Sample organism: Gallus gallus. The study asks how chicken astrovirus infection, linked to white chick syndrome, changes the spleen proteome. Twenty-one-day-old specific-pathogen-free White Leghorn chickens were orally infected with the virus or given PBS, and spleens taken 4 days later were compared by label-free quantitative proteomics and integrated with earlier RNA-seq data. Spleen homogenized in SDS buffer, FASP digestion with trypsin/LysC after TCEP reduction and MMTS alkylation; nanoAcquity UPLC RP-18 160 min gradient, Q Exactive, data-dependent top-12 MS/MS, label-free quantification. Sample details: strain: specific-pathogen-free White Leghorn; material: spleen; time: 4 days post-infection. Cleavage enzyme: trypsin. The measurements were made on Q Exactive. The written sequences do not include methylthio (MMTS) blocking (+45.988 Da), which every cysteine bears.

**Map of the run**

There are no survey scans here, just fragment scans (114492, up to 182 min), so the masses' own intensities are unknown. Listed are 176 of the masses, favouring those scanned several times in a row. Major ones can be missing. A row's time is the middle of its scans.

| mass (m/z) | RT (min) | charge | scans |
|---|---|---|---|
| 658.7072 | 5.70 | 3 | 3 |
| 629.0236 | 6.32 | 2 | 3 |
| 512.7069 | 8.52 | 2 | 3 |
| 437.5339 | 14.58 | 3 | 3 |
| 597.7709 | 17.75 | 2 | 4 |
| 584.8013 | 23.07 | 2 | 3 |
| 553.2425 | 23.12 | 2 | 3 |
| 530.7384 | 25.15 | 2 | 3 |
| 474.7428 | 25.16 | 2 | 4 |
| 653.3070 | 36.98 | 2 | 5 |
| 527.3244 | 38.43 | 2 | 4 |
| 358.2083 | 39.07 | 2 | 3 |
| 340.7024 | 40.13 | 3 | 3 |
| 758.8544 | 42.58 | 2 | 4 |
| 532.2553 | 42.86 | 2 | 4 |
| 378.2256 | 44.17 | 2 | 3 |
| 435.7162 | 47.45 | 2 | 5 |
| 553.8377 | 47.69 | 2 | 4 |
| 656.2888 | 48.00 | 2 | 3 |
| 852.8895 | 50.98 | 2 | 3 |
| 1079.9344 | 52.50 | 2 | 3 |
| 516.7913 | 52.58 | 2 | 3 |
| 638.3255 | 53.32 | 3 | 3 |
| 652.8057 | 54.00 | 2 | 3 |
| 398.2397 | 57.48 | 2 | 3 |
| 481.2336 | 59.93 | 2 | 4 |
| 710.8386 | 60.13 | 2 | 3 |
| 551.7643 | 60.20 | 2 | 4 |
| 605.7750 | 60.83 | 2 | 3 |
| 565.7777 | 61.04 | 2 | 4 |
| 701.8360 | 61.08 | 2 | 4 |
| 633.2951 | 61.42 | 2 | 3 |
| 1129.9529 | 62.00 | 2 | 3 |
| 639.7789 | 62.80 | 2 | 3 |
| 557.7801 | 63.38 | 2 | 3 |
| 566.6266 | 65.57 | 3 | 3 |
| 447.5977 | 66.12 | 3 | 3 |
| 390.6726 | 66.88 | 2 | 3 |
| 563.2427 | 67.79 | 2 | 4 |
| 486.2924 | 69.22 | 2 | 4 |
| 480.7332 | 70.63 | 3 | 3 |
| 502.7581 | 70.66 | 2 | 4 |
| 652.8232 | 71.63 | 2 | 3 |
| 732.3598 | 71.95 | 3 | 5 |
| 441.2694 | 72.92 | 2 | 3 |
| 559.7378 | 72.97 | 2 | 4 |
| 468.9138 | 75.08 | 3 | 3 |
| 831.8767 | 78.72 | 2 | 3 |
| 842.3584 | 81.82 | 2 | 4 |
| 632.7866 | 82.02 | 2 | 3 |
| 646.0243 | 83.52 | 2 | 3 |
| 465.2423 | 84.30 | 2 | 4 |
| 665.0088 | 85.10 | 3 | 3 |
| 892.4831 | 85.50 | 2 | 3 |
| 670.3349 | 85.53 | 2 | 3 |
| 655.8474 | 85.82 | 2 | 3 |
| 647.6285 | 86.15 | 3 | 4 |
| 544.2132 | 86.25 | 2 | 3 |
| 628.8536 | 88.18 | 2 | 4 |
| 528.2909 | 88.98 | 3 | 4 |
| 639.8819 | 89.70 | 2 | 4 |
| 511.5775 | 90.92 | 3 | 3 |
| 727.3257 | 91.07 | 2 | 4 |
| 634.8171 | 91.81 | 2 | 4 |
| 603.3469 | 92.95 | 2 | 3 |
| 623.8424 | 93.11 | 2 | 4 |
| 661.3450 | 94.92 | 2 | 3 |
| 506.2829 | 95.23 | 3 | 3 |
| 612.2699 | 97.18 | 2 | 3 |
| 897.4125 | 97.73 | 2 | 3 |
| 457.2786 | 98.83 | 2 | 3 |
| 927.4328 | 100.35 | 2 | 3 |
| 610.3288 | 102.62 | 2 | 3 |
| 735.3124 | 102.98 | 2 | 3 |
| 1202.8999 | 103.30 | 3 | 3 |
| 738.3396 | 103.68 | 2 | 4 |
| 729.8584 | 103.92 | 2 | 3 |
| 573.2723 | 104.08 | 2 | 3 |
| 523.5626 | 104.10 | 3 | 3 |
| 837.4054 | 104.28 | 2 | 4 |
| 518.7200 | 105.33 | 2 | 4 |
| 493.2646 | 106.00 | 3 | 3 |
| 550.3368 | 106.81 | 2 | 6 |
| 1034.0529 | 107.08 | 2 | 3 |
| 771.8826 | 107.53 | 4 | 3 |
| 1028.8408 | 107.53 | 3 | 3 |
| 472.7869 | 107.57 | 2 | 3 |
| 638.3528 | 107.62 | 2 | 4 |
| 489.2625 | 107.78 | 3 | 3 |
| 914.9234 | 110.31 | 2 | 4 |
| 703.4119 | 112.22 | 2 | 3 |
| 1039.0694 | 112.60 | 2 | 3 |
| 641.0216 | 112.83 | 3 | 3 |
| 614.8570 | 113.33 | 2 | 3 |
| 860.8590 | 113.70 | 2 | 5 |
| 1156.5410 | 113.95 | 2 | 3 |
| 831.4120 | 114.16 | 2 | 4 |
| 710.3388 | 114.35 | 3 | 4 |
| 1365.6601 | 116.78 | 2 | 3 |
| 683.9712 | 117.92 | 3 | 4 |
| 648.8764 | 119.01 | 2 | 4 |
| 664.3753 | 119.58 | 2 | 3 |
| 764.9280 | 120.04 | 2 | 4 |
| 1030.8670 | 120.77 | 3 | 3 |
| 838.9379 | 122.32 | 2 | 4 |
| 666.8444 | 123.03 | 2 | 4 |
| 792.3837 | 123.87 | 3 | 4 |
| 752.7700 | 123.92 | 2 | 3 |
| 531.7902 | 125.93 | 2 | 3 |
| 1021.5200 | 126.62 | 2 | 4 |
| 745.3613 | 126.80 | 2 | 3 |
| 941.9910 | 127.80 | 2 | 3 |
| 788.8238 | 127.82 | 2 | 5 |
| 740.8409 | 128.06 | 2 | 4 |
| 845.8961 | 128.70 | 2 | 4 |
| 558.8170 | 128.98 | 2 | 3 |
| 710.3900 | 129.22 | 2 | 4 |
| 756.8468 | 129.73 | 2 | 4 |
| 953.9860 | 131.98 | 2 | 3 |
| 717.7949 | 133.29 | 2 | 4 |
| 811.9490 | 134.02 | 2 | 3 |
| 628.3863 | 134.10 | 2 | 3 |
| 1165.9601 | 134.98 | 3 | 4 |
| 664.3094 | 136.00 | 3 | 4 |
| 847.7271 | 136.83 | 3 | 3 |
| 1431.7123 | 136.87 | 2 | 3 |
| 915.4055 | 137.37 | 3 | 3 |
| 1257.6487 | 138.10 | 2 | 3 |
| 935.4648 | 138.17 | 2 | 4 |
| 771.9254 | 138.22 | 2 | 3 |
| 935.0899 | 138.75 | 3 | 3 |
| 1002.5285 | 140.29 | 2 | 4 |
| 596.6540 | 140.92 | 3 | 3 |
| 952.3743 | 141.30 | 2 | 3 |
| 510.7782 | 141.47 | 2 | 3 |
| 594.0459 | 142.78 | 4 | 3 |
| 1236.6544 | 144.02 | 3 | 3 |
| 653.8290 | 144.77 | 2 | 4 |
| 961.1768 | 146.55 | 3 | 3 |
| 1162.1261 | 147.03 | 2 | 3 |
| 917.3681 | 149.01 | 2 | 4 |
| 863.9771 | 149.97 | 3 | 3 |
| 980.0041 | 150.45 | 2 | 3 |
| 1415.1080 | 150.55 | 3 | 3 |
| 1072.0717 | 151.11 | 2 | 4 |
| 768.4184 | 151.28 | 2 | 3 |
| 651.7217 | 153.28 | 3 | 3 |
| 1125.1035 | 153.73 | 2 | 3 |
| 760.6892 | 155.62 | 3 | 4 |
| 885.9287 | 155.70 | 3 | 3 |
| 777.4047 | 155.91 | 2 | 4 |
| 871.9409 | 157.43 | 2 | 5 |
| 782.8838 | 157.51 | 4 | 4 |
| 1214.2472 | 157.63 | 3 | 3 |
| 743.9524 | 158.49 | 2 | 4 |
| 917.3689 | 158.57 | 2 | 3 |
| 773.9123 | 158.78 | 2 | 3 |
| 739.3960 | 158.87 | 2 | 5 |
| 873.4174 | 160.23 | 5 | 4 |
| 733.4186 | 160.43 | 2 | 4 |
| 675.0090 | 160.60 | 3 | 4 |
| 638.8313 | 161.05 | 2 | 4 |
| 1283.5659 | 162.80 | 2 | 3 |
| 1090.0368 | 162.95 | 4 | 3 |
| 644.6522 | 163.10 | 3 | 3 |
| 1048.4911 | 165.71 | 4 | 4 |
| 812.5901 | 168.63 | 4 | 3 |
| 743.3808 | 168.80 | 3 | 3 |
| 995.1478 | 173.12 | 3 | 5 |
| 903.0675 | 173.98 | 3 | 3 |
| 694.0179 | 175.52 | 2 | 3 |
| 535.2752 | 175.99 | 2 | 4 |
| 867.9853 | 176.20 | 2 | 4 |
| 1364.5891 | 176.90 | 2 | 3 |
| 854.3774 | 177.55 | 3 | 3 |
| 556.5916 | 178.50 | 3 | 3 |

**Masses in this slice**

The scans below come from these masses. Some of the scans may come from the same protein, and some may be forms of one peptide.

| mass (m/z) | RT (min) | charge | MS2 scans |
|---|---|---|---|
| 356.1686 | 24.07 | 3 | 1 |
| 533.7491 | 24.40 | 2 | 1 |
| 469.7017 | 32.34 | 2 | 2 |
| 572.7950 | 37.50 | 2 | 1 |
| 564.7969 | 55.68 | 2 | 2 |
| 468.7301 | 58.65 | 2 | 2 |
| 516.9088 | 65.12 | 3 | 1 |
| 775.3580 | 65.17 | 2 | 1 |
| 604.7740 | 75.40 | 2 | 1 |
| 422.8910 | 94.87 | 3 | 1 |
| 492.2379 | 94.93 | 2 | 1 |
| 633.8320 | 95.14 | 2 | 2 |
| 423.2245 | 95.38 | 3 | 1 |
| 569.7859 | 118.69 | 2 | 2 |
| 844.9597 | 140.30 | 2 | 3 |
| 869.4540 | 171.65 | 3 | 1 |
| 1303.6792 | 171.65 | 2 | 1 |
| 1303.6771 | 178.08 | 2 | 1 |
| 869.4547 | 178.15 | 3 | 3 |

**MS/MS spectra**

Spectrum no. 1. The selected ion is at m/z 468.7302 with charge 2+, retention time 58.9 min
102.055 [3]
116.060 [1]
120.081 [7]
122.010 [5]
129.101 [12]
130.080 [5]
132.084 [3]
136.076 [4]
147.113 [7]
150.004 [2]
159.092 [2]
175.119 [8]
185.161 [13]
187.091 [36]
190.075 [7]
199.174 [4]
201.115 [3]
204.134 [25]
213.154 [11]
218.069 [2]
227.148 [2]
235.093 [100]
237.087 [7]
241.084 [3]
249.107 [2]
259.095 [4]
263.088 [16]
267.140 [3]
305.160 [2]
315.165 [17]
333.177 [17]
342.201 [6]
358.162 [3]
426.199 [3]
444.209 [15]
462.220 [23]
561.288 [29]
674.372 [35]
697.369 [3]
Peptide call: CIIVEEGK (99%)
Peaks accounted for: {"y1": 147.113, "y2": 204.134, "y3": 333.177, "y4": 462.220, "y5": 561.288, "y6": 674.372, "b2": 263.088, "y1-H2O": 129.101, "y3-H2O": 315.165, "y4-H2O": 444.209, "b3-H2O": 358.162, "a1": 122.010, "a2": 235.093, "internal EE": 259.095, "internal IVE": 342.201, "imm E": 102.055}

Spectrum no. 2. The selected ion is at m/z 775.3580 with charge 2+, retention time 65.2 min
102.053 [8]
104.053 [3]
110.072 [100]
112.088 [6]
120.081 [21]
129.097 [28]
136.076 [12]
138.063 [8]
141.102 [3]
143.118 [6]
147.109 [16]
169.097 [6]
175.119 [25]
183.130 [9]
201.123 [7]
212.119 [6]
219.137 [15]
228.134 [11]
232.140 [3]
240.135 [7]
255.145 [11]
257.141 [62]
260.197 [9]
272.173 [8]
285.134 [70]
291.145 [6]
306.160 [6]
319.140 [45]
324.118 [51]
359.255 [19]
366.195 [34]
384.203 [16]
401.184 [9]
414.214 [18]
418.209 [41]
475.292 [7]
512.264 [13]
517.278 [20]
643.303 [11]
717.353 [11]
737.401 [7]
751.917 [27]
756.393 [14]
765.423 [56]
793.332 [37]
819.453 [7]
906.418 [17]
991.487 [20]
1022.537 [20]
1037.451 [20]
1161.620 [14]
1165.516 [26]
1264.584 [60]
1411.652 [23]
Peptide call: HFVQMLPEKDCR at M+1 (99%)
Peaks accounted for: {"y1": 175.119, "y2": 324.118, "y6": 793.332, "y7": 906.418, "y8": 1037.451, "y9": 1165.516, "y10": 1264.584, "y11": 1411.652, "b2": 285.134, "b3": 384.203, "b4": 512.264, "b5": 643.303, "b6": 756.393, "b3-H2O": 366.195, "a2": 257.141, "internal VQ": 228.134, "imm M": 104.053, "imm H": 110.072, "imm R-NH3": 112.088, "imm F": 120.081}

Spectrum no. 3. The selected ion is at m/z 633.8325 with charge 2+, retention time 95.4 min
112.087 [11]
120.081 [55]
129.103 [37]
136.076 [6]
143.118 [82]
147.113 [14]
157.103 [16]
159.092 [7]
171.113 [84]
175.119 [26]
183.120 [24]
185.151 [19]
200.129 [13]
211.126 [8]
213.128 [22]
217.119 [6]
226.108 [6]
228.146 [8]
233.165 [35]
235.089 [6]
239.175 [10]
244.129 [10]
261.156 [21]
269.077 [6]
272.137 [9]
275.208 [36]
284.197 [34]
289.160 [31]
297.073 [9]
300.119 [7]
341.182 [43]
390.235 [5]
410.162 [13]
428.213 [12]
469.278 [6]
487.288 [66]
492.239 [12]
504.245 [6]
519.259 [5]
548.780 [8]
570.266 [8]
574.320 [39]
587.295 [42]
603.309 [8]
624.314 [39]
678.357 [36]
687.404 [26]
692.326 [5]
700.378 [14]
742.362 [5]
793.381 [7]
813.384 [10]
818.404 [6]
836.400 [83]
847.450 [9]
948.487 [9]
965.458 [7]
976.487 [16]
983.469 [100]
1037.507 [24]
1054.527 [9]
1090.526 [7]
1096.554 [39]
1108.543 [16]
Peptide call: AVIFCLSPDKK (99%)
Peaks accounted for: {"y1": 147.113, "y2": 275.208, "y3": 390.235, "y4": 487.288, "y5": 574.320, "y6": 687.404, "y7": 836.400, "y8": 983.469, "y8++": 492.239, "y9": 1096.554, "y9++": 548.780, "b2": 171.113, "b3": 284.197, "y1-H2O": 129.103, "y4-H2O": 469.278, "y8-H2O": 965.458, "a2": 143.118, "internal DK": 244.129, "internal FC-CO": 269.077, "internal FC": 297.073, "internal SPD": 300.119, "internal PDK": 341.182, "internal SPDK": 428.213, "imm F": 120.081}
Probably mixed in: RAPFDLFENR, charge 2, m/z 632.82; its peaks: y1 175.119, b2 228.146, y2 289.160, b5 587.295, y5 678.357, b6 700.378, y6 793.381, b7 847.450, b8 976.487, y8 1037.507, b9 1090.526, y9 1108.543

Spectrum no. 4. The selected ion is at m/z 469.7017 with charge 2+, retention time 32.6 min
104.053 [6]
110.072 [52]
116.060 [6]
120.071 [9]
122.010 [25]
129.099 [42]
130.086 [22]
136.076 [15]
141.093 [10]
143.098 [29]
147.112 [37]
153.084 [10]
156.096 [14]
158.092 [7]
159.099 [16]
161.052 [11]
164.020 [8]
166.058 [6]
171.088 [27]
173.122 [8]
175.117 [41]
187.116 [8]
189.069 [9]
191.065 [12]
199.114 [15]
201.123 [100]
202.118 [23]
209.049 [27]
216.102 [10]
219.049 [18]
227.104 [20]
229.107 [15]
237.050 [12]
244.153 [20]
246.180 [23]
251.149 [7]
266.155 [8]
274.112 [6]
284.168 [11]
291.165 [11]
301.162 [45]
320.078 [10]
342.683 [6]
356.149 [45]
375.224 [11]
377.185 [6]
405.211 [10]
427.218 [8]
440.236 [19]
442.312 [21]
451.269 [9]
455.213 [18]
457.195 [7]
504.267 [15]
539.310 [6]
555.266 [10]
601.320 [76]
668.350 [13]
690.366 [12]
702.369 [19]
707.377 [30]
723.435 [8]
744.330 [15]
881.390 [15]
Peptide call: CSTPEEVK (99%)
Peaks accounted for: {"y1": 147.112, "y2": 246.180, "y3": 375.224, "y4": 504.267, "y5": 601.320, "y5++": 301.162, "y6": 702.369, "y1-NH3": 130.086, "y6-H2O++": 342.683, "b3-H2O": 320.078, "a1": 122.010, "internal PEEV": 455.213, "internal TPEE": 457.195}

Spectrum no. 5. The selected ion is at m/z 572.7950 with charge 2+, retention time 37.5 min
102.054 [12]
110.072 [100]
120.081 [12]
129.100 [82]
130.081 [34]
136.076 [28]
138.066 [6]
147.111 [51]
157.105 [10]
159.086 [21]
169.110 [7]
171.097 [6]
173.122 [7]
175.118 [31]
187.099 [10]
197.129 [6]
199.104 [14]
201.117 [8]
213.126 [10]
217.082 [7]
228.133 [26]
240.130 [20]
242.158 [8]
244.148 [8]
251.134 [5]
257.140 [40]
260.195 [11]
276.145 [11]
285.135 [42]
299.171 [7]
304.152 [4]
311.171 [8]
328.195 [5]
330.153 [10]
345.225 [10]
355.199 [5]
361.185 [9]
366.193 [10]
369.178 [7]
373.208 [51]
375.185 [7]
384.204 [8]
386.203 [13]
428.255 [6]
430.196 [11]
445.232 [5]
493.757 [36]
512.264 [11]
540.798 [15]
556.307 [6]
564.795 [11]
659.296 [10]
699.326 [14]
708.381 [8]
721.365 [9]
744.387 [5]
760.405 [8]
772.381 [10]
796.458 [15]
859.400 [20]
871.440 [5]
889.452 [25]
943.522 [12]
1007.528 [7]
Peptide call: HFVQM[Oxidation]LPEK (99%)
Peaks accounted for: {"y1": 147.111, "y3": 373.208, "y8": 1007.528, "b2": 285.135, "b3": 384.204, "b4": 512.264, "b5": 659.296, "b5++": 330.153, "b6": 772.381, "y3-H2O": 355.199, "y7-CH4SO": 796.458, "y8-CH4SO": 943.522, "b3-H2O": 366.193, "b6-CH4SO": 708.381, "a2": 257.140, "a6": 744.387, "p-CH4SO++": 540.798, "imm E": 102.054, "imm H": 110.072, "imm F": 120.081}

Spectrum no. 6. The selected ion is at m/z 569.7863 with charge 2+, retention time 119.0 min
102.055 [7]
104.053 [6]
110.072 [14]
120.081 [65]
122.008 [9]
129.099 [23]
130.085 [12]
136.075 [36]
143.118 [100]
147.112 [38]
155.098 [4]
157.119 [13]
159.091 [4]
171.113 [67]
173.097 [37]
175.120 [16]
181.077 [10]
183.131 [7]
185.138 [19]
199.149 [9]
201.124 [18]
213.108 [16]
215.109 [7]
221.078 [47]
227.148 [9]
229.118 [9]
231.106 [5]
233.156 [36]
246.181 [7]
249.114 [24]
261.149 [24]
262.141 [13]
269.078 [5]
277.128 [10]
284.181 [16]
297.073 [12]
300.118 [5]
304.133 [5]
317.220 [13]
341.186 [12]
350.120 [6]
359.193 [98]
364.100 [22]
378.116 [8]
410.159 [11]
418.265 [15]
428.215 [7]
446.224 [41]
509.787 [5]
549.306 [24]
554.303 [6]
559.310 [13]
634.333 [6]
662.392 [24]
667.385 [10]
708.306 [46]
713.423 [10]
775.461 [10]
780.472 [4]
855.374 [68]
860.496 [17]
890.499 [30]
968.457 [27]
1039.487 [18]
Against scan 3, the neutral mass is about 128.09 Da lighter. Recurring here: that scan's b2 and y1. Shifted by that mass: that scan's y3 to 262.141 (y2 here), y4 to 359.193 (y3 here), y5 to 446.224 (y4 here), y6 to 559.310 (y5 here), y7 to 708.306 (y6 here).
Peptide call: AVIFCLSPDK (99%)
Peaks accounted for: {"y1": 147.112, "y2": 262.141, "y3": 359.193, "y4": 446.224, "y5": 559.310, "y6": 708.306, "y7": 855.374, "y8": 968.457, "b2": 171.113, "y1-NH3": 130.085, "y3-H2O": 341.186, "y4-H2O": 428.215, "a2": 143.118, "internal LS": 201.124, "internal FC-CO": 269.078, "internal FC": 297.073, "internal SPD": 300.118, "internal CLS": 350.120, "internal IFC": 410.159, "imm F": 120.081}

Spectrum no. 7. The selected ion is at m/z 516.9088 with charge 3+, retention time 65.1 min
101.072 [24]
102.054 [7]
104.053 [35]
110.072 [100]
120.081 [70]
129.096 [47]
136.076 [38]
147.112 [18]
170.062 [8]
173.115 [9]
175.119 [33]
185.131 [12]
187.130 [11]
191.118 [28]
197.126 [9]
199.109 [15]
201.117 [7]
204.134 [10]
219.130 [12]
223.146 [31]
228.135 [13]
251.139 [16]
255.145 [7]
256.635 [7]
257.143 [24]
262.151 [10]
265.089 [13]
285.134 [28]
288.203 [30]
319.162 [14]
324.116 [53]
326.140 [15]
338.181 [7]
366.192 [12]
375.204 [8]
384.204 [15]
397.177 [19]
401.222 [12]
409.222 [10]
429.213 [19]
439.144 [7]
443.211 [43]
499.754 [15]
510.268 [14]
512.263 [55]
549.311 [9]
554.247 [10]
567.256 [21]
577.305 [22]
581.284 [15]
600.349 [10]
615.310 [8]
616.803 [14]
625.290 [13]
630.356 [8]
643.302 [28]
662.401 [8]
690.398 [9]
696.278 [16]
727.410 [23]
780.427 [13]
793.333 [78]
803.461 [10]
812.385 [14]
Relative to scan 5, this peptide measures about 404.13 Da heavier. Recurring here: that scan's b2, b3 and b4.
Peptide call: HFVQMLPEKDCR (99%)
Peaks accounted for: {"y1": 175.119, "y2": 324.116, "y3": 439.144, "y5": 696.278, "y6": 793.333, "b2": 285.134, "b3": 384.204, "b4": 512.263, "b4++": 256.635, "b5": 643.302, "b3-H2O": 366.192, "b5-H2O": 625.290, "a2": 257.143, "a5": 615.310, "internal VQ": 228.135, "internal FVQ": 375.204, "imm Q": 101.072, "imm E": 102.054, "imm M": 104.053, "imm H": 110.072, "imm F": 120.081}

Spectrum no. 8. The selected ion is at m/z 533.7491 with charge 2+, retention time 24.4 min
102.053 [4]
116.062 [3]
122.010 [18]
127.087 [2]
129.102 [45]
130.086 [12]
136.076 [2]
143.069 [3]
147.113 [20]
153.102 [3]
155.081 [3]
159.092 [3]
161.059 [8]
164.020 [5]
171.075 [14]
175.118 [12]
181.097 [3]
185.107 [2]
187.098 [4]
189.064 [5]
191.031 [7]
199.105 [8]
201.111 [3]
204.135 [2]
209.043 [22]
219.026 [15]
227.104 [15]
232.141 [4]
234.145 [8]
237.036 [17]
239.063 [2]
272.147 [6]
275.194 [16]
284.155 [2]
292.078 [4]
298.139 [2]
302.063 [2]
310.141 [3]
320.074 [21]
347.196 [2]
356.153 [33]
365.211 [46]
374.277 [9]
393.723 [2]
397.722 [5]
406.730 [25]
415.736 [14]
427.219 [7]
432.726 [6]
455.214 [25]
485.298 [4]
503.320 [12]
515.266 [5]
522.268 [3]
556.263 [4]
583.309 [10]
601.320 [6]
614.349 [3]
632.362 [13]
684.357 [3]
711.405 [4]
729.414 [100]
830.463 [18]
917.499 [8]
Compared with scan 4, the neutral mass is about 128.09 Da heavier. The peaks in common include that scan's y1. Shifted by that mass, divided by the ion's charge: scan 4's y2 to 374.277 (y3 here), y3 to 503.320 (y4 here), y4 to 632.362 (y5 here), y5 to 729.414 (y6 here), y5++ to 365.211 (y6++ here).
Peptide call: CSTPEEVKK (99%)
Peaks accounted for: {"y1": 147.113, "y3": 374.277, "y4": 503.320, "y5": 632.362, "y6": 729.414, "y6++": 365.211, "y7": 830.463, "y7++": 415.736, "y8": 917.499, "b2": 237.036, "y1-H2O": 129.102, "y1-NH3": 130.086, "y5-H2O": 614.349, "y6-H2O": 711.405, "y7-H2O++": 406.730, "b2-H2O": 219.026, "b3-H2O": 320.074, "a1": 122.010, "a2": 209.043, "internal PE": 227.104, "internal PEEV": 455.214, "internal PEEVK": 583.309}

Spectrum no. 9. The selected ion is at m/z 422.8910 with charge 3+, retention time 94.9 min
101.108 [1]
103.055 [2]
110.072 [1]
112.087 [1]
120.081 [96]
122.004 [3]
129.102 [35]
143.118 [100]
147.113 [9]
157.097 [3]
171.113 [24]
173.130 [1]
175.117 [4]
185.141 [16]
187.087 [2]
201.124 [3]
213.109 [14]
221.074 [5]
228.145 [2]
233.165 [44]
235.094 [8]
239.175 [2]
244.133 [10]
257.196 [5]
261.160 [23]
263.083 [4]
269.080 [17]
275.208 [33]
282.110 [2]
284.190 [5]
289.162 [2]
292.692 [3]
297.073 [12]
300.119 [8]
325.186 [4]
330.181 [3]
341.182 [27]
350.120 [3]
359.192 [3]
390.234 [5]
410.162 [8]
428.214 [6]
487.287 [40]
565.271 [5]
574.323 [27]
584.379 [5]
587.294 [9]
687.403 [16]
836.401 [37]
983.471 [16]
The same neutral mass as scan 3, at another charge. The peaks in common include that scan's y1, y2, y3, y4, y5, y6, y7 and y8.
Peptide call: AVIFCLSPDKK (99%)
Peaks accounted for: {"y1": 147.113, "y2": 275.208, "y3": 390.234, "y4": 487.287, "y5": 574.323, "y6": 687.403, "y7": 836.401, "y8": 983.471, "b2": 171.113, "y1-H2O": 129.102, "y2-H2O": 257.196, "a2": 143.118, "internal LS-CO": 173.130, "internal LS": 201.124, "internal IF-CO": 233.165, "internal IF": 261.160, "internal FC-CO": 269.080, "internal SPD-H2O": 282.110, "internal FC": 297.073, "internal SPD": 300.119, "internal PDK": 341.182, "internal CLS": 350.120, "internal SPDK": 428.214, "imm K": 101.108, "imm F": 120.081}

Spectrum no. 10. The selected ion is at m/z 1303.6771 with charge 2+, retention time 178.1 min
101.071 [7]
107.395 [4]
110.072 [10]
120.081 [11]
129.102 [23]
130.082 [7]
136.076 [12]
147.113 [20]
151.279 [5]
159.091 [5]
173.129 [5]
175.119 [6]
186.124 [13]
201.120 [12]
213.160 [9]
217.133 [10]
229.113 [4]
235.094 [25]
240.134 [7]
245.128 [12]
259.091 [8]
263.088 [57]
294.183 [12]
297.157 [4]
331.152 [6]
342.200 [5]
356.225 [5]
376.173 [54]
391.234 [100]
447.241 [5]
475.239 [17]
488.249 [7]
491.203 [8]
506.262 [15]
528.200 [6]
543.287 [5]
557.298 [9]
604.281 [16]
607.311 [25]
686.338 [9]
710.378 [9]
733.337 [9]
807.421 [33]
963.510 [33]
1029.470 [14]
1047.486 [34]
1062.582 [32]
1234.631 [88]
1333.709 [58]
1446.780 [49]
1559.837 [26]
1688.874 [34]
Peptide call: CIIVEEGKEILVGDVGVTVTDPFK (99%)
Peaks accounted for: {"y1": 147.113, "y2": 294.183, "y3": 391.234, "y4": 506.262, "y5": 607.311, "y7": 807.421, "y9": 963.510, "y10": 1062.582, "y12": 1234.631, "y13": 1333.709, "y14": 1446.780, "b2": 263.088, "b3": 376.173, "b4": 475.239, "b5": 604.281, "b6": 733.337, "b9": 1047.486, "y1-H2O": 129.102, "y4-H2O": 488.249, "b9-H2O": 1029.470, "a2": 235.094, "internal GK": 186.124, "internal IV": 213.160, "internal PF-CO": 217.133, "internal PF": 245.128, "internal EE": 259.091, "internal IVE": 342.200, "imm F": 120.081}

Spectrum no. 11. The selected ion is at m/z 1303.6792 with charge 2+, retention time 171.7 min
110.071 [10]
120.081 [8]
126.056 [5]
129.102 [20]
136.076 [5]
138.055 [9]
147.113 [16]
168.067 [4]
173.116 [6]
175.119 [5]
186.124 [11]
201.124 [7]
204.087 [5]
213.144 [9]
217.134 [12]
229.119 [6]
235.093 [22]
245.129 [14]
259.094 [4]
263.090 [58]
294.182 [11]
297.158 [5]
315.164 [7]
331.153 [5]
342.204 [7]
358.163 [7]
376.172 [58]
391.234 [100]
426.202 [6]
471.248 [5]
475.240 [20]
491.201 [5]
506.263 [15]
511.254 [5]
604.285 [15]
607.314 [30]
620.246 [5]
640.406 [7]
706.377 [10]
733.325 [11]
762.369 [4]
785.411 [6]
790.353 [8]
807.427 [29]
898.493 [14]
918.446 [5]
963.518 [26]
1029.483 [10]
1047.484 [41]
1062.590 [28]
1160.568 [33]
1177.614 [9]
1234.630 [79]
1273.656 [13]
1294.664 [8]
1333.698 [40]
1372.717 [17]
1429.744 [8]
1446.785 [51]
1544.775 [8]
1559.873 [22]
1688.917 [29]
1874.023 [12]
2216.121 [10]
Same precursor as scan 10, but 6 min earlier. Shared peaks include that scan's y4, y5, y7, y9, y10, y12, y13 and y14.
Peptide call: CIIVEEGKEILVGDVGVTVTDPFK (99%)
Peaks accounted for: {"y1": 147.113, "y2": 294.182, "y3": 391.234, "y4": 506.263, "y5": 607.314, "y6": 706.377, "y7": 807.427, "y9": 963.518, "y10": 1062.590, "y11": 1177.614, "y12": 1234.630, "y13": 1333.698, "y14": 1446.785, "y15": 1559.873, "y16": 1688.917, "y18": 1874.023, "b2": 263.090, "b3": 376.172, "b4": 475.240, "b5": 604.285, "b6": 733.325, "b7": 790.353, "b8": 918.446, "b9": 1047.484, "b10": 1160.568, "b11": 1273.656, "b12": 1372.717, "b13": 1429.744, "b14": 1544.775, "b21": 2216.121, "y1-H2O": 129.102, "b3-H2O": 358.163, "b9-H2O": 1029.483, "a2": 235.093, "p-H2O++": 1294.664, "internal GK": 186.124, "internal VT": 201.124, "internal PF-CO": 217.134, "internal VE": 229.119, "internal PF": 245.129, "internal EE": 259.094, "internal EGK-H2O": 297.158, "internal EGK": 315.164, "internal IVE": 342.204, "internal IVEE": 471.248, "imm F": 120.081}

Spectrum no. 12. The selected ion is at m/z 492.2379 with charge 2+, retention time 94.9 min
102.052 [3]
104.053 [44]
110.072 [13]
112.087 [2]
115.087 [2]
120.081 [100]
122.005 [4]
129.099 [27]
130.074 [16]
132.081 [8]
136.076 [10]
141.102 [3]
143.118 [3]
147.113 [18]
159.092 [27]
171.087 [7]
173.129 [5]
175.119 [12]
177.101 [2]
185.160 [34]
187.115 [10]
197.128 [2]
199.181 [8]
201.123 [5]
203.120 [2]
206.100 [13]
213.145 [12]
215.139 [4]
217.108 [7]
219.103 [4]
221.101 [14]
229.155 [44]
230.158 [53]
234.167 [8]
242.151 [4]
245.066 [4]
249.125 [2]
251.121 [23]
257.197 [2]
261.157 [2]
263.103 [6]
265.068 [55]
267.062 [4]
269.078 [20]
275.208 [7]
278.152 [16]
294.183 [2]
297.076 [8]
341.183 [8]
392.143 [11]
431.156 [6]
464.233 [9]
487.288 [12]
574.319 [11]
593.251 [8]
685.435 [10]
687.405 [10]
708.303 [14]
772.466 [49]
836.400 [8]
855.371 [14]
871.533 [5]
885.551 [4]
Compared with scan 3, the neutral mass is about 283.19 Da lighter. Recurring here: that scan's y1, y2, y4, y5, y6 and y7.
Peptide call: FCLSPDKK (85%); alternatively something else (15%)
Peaks accounted for: {"y1": 147.113, "y2": 275.208, "y4": 487.288, "y5": 574.319, "y6": 687.405, "y7": 836.400, "b2": 297.076, "y2-H2O": 257.197, "b3-H2O": 392.143, "a2": 269.078, "internal PDK": 341.183, "imm F": 120.081}

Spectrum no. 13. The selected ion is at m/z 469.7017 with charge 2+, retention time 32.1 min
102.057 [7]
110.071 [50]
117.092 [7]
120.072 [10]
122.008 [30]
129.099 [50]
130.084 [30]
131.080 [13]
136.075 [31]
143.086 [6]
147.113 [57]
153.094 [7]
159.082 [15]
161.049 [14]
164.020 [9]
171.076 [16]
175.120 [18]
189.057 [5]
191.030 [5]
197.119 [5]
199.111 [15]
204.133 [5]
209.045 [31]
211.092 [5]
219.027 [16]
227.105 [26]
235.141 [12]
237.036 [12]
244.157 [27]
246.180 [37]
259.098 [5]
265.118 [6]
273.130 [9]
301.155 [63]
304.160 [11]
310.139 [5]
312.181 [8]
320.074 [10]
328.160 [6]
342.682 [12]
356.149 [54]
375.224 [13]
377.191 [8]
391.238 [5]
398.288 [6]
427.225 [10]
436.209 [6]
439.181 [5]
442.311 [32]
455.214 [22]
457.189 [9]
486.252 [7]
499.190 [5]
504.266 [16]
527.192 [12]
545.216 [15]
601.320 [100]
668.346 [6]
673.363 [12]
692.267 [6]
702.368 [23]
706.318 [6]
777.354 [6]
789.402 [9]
The same precursor as scan 4. Shared peaks include that scan's y1, y2, y3, y4, y5 and y6.
Peptide call: CSTPEEVK (99%)
Peaks accounted for: {"y1": 147.113, "y2": 246.180, "y3": 375.224, "y4": 504.266, "y5": 601.320, "y6": 702.368, "y7": 789.402, "b2": 237.036, "y4-H2O": 486.252, "y6-H2O++": 342.682, "b2-H2O": 219.027, "b3-H2O": 320.074, "a1": 122.008, "internal PEEV": 455.214}

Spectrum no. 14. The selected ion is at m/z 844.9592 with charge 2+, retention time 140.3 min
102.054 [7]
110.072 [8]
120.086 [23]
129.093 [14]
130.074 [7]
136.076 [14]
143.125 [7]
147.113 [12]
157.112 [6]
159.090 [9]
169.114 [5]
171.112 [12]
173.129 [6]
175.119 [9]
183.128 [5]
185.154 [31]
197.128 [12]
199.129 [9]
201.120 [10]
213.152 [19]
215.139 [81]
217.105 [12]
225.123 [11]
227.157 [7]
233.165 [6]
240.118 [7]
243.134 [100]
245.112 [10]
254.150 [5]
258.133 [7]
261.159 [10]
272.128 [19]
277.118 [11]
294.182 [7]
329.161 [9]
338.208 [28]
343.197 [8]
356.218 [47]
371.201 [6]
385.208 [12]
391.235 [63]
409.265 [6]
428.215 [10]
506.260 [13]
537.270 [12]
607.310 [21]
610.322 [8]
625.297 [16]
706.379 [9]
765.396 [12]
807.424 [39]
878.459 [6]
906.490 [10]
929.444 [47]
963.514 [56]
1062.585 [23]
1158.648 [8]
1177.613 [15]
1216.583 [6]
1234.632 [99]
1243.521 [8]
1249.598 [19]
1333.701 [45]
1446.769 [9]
Compared with scan 10, this peptide measures about 917.44 Da lighter. The peaks in common include that scan's y4, y5, y7, y9, y10, y12, y13 and y14.
Peptide call: EILVGDVGVTVTDPFK (99%)
Peaks accounted for: {"y1": 147.113, "y2": 294.182, "y3": 391.235, "y4": 506.260, "y5": 607.310, "y6": 706.379, "y7": 807.424, "y8": 906.490, "y9": 963.514, "y10": 1062.585, "y11": 1177.613, "y12": 1234.632, "y13": 1333.701, "y14": 1446.769, "b2": 243.134, "b3": 356.218, "b2-H2O": 225.123, "b3-H2O": 338.208, "a1": 102.054, "a2": 215.139, "internal LVGD": 385.208}

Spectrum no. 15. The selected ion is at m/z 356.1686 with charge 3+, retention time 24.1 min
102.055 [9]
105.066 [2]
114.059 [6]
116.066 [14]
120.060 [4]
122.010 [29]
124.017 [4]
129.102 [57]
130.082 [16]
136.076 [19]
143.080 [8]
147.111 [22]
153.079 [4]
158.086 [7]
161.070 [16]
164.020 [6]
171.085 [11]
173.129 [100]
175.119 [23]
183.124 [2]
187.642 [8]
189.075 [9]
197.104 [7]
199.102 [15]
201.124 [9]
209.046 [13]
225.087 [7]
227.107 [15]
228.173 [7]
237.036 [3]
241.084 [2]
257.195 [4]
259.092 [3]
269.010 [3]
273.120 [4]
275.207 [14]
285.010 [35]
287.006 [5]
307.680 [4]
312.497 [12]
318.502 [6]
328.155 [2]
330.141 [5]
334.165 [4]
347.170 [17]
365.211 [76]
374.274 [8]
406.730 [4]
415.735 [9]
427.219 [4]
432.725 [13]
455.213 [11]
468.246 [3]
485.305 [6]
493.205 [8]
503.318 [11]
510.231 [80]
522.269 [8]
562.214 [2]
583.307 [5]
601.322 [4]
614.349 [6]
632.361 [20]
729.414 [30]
Same neutral mass as scan 8, at another charge and at about the same time. The peaks in common include scan 8's b2, y1, y3, y4, y5, y6, y6++ and y7++.
Peptide call: CSTPEEVKK (99%)
Peaks accounted for: {"y1": 147.111, "y2": 275.207, "y3": 374.274, "y3++": 187.642, "y4": 503.318, "y5": 632.361, "y6": 729.414, "y6++": 365.211, "y7++": 415.735, "b2": 237.036, "y1-H2O": 129.102, "y2-H2O": 257.195, "y4-H2O": 485.305, "y5-H2O": 614.349, "y5-H2O++": 307.680, "y7-H2O++": 406.730, "a1": 122.010, "internal PEEV": 455.213, "internal PEEVK": 583.307, "imm E": 102.055}

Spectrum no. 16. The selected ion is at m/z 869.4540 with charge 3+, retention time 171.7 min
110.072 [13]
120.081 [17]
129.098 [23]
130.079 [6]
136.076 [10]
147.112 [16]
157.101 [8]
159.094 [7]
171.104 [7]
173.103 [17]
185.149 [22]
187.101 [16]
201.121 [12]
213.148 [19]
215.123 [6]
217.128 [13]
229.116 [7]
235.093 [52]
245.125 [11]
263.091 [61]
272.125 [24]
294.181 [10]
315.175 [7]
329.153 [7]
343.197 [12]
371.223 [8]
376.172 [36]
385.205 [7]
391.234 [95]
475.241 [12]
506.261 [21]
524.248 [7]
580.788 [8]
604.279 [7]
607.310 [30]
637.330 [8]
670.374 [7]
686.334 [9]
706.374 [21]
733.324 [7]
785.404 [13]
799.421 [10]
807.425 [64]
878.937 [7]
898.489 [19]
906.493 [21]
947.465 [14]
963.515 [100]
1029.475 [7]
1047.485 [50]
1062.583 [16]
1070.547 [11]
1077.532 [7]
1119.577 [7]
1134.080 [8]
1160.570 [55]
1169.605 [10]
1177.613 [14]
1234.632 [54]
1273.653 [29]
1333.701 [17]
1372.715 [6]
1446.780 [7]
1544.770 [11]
Same neutral mass as scan 10, in a different charge state, but 6 min earlier. The peaks in common include scan 10's y4, y5, y7, y9, y10, y12, y13 and y14.
Peptide call: CIIVEEGKEILVGDVGVTVTDPFK (99%)
Peaks accounted for: {"y1": 147.112, "y2": 294.181, "y3": 391.234, "y4": 506.261, "y5": 607.310, "y6": 706.374, "y7": 807.425, "y8": 906.493, "y9": 963.515, "y10": 1062.583, "y11": 1177.613, "y12": 1234.632, "y13": 1333.701, "y14": 1446.780, "b2": 263.091, "b3": 376.172, "b4": 475.241, "b5": 604.279, "b6": 733.324, "b9": 1047.485, "b9++": 524.248, "b10": 1160.570, "b10++": 580.788, "b11": 1273.653, "b11++": 637.330, "b12": 1372.715, "b14": 1544.770, "b9-H2O": 1029.475, "a2": 235.093, "internal VE": 229.116, "internal VGD": 272.125, "internal LVGD": 385.205, "imm F": 120.081}

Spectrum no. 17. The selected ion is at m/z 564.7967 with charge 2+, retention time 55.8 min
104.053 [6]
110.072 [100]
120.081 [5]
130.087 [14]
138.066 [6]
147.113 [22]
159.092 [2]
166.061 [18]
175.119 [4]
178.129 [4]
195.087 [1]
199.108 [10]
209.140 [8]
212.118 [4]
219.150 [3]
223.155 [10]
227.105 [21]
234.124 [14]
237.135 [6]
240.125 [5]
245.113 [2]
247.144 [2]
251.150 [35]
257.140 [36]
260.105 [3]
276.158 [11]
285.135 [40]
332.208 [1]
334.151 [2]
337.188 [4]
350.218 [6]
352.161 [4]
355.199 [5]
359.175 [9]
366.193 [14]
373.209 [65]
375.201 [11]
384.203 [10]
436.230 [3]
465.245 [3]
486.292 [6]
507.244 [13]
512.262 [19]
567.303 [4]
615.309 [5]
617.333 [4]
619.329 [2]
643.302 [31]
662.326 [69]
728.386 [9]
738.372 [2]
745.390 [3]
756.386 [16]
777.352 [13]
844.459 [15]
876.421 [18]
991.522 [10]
Compared with scan 5, the neutral mass is about 16.00 Da lighter. The peaks in common include scan 5's b2, b3, b4, y1 and y3. Moved by the same mass: scan 5's b5 to 643.302, b6 to 756.386, y8 to 991.522.
Peptide call: HFVQMLPEK (99%)
Peaks accounted for: {"y1": 147.113, "y2": 276.158, "y3": 373.209, "y4": 486.292, "y5": 617.333, "y6": 745.390, "y7": 844.459, "y8": 991.522, "b2": 285.135, "b3": 384.203, "b4": 512.262, "b5": 643.302, "b6": 756.386, "y1-NH3": 130.087, "y3-H2O": 355.199, "b3-H2O": 366.193, "b6-H2O": 738.372, "a2": 257.140, "a5": 615.309, "internal PE-CO": 199.108, "internal FV-CO": 219.150, "internal PE": 227.105, "internal FV": 247.144, "internal QM": 260.105, "internal VQM": 359.175, "internal FVQ": 375.201, "imm M": 104.053, "imm H": 110.072, "imm F": 120.081}
Probably mixed in: LHVDPENFR, charge 2, m/z 563.79; its peaks: y1 175.119, b2 251.150, b3 350.218, y3 436.230, b4 465.245, y5 662.326, y6 777.352, y7 876.421

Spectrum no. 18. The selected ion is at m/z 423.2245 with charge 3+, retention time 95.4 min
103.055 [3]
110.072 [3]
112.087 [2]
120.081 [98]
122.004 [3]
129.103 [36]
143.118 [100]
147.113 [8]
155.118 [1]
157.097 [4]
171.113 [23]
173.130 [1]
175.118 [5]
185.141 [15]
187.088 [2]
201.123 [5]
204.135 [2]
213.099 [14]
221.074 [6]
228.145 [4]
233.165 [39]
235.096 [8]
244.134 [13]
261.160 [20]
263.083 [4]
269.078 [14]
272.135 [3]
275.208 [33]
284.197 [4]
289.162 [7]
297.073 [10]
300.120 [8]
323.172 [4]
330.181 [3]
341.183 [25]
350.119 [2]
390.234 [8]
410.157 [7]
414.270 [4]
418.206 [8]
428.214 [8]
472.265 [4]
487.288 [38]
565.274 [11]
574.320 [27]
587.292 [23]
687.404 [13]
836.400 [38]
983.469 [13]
Peptide call: AVIFCLSPDKK at M+1 (99%)
Peaks accounted for: {"y1": 147.113, "y2": 275.208, "y3": 390.234, "y4": 487.288, "y5": 574.320, "y6": 687.404, "y7": 836.400, "y8": 983.469, "b2": 171.113, "b3": 284.197, "y1-H2O": 129.103, "a2": 143.118, "internal LS-CO": 173.130, "internal LS": 201.123, "internal IF-CO": 233.165, "internal IF": 261.160, "internal FC-CO": 269.078, "internal FC": 297.073, "internal SPD": 300.120, "internal PDK": 341.183, "internal CLS": 350.119, "internal IFC": 410.157, "internal SPDK": 428.214, "imm F": 120.081}

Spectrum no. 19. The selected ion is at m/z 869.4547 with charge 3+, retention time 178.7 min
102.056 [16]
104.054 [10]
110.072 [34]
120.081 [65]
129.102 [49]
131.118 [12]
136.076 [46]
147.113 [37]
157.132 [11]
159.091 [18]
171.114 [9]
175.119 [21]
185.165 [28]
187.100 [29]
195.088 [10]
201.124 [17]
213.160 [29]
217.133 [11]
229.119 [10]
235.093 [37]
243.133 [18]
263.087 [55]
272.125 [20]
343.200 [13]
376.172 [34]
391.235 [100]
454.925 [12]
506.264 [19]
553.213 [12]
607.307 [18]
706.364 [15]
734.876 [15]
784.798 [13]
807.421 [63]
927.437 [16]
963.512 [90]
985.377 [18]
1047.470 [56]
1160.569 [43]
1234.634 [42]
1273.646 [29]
Same neutral mass as scan 11, in a different charge state, but 7 min later. Recurring here: scan 11's b11, y1, y3, y4, y5, y7, y9 and y12.
Peptide call: CIIVEEGKEILVGDVGVTVTDPFK (99%)
Peaks accounted for: {"y1": 147.113, "y3": 391.235, "y4": 506.264, "y5": 607.307, "y7": 807.421, "y9": 963.512, "y12": 1234.634, "b2": 263.087, "b3": 376.172, "b9": 1047.470, "b10": 1160.569, "b11": 1273.646, "y1-H2O": 129.102, "a2": 235.093, "internal IV-CO": 185.165, "internal VT": 201.124, "internal IV": 213.160, "internal VE": 229.119, "internal EI": 243.133, "internal VGD": 272.125, "imm E": 102.056, "imm F": 120.081}

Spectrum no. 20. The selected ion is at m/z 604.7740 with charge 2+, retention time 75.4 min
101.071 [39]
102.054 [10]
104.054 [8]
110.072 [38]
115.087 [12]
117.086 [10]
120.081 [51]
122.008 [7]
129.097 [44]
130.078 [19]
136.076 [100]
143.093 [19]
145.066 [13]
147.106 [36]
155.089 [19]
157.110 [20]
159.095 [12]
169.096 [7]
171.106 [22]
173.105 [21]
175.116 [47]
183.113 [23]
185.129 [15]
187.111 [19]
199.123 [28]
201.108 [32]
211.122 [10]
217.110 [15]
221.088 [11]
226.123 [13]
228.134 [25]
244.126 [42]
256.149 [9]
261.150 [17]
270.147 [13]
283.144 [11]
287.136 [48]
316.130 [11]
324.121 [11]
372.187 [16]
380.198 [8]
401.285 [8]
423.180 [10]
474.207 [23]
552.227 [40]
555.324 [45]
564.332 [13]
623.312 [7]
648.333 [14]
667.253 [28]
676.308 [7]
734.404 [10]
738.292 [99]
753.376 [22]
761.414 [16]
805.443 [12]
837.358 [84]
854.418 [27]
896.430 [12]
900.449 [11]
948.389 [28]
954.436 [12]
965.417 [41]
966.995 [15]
Peptide call: SGVQVADEVCR (99%)
Peaks accounted for: {"y1": 175.116, "y2": 324.121, "y3": 423.180, "y4": 552.227, "y5": 667.253, "y6": 738.292, "y7": 837.358, "y8": 965.417, "b3": 244.126, "b4": 372.187, "y1-H2O": 157.110, "y8-NH3": 948.389, "y8-H2O++": 474.207, "b3-H2O": 226.123, "imm Q": 101.071, "imm E": 102.054}

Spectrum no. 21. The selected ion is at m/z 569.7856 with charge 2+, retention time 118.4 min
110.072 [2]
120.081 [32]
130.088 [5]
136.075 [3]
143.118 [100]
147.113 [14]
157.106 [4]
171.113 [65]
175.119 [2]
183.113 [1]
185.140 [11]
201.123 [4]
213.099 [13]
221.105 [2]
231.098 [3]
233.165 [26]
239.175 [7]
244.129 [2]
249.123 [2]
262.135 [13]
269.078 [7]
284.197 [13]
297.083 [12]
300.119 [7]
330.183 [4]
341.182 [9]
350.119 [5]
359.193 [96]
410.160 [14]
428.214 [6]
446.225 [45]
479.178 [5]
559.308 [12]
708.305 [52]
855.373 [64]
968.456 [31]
Same precursor as scan 6. Recurring here: that scan's b2, y1, y3, y4, y5, y6, y7 and y8.
Peptide call: AVIFCLSPDK (99%)
Peaks accounted for: {"y1": 147.113, "y3": 359.193, "y4": 446.225, "y5": 559.308, "y6": 708.305, "y7": 855.373, "y8": 968.456, "b2": 171.113, "b3": 284.197, "y1-NH3": 130.088, "y2-H2O": 244.129, "y3-H2O": 341.182, "y4-H2O": 428.214, "a2": 143.118, "internal LS-H2O": 183.113, "internal LS": 201.123, "internal SPD": 300.119, "internal CLS": 350.119, "internal IFC": 410.160, "imm F": 120.081}

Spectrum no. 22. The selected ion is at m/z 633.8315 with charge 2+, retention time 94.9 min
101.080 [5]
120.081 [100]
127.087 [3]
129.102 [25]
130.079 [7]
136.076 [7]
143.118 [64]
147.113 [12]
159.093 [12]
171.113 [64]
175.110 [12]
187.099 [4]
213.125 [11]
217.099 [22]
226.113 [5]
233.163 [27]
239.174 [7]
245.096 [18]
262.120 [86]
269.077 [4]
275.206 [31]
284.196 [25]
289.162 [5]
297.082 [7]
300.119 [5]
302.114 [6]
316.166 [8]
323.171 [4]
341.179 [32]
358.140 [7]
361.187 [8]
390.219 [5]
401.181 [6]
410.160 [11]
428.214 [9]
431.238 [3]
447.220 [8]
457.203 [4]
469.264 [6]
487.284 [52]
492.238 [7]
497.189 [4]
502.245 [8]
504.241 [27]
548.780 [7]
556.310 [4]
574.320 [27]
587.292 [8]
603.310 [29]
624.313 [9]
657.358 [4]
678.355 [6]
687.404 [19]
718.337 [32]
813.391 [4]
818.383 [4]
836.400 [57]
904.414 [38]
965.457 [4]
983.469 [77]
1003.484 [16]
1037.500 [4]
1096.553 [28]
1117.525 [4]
The same precursor as scan 3. The peaks in common include scan 3's y4, y5, y6, y7, y8, y8++, y9 and y9++.
Peptide call: AVIFCLSPDKK (99%)
Peaks accounted for: {"y1": 147.113, "y2": 275.206, "y4": 487.284, "y5": 574.320, "y6": 687.404, "y7": 836.400, "y8": 983.469, "y8++": 492.238, "y9": 1096.553, "y9++": 548.780, "b2": 171.113, "b3": 284.196, "y1-H2O": 129.102, "y5-H2O": 556.310, "y7-H2O": 818.383, "y8-H2O": 965.457, "a2": 143.118, "internal SPD": 300.119, "internal PDK": 341.179, "internal SPDK": 428.214, "internal FCLS": 497.189, "imm F": 120.081}

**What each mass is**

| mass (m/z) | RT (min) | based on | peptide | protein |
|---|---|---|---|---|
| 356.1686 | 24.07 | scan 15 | CSTPEEVKK | DSTN |
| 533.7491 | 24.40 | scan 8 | CSTPEEVKK | DSTN |
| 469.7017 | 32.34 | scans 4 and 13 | CSTPEEVK | DSTN |
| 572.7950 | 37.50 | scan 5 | HFVQM[Oxidation]LPEK | a variant or close relative of DSTN |
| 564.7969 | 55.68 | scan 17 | HFVQMLPEK | a variant or close relative of DSTN |
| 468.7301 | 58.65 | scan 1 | CIIVEEGK | DSTN |
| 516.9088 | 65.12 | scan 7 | HFVQMLPEKDCR | a variant or close relative of DSTN |
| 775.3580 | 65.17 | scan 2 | HFVQMLPEKDCR at M+1 | a variant or close relative of DSTN |
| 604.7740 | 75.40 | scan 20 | SGVQVADEVCR | DSTN |
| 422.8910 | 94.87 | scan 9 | AVIFCLSPDKK | DSTN |
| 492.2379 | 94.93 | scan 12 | FCLSPDKK | DSTN |
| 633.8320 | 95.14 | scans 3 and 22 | AVIFCLSPDKK | DSTN |
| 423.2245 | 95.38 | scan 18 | AVIFCLSPDKK at M+1 | DSTN |
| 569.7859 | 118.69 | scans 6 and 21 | AVIFCLSPDK | DSTN |
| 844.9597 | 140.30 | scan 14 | EILVGDVGVTVTDPFK | DSTN |
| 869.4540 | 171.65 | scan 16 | CIIVEEGKEILVGDVGVTVTDPFK | DSTN |
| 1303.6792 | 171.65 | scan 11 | CIIVEEGKEILVGDVGVTVTDPFK | DSTN |
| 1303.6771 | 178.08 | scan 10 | CIIVEEGKEILVGDVGVTVTDPFK | DSTN |
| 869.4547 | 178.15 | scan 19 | CIIVEEGKEILVGDVGVTVTDPFK | DSTN |

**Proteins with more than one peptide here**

- Scans 1, 2, 3, 4, 5, 6, 7, 8, 9, 10, 11, 12, 13, 14, 15, 16, 17, 18, 19, 20, 21 and 22: 11 peptides of Destrin (DSTN, P18359) or of its close relatives.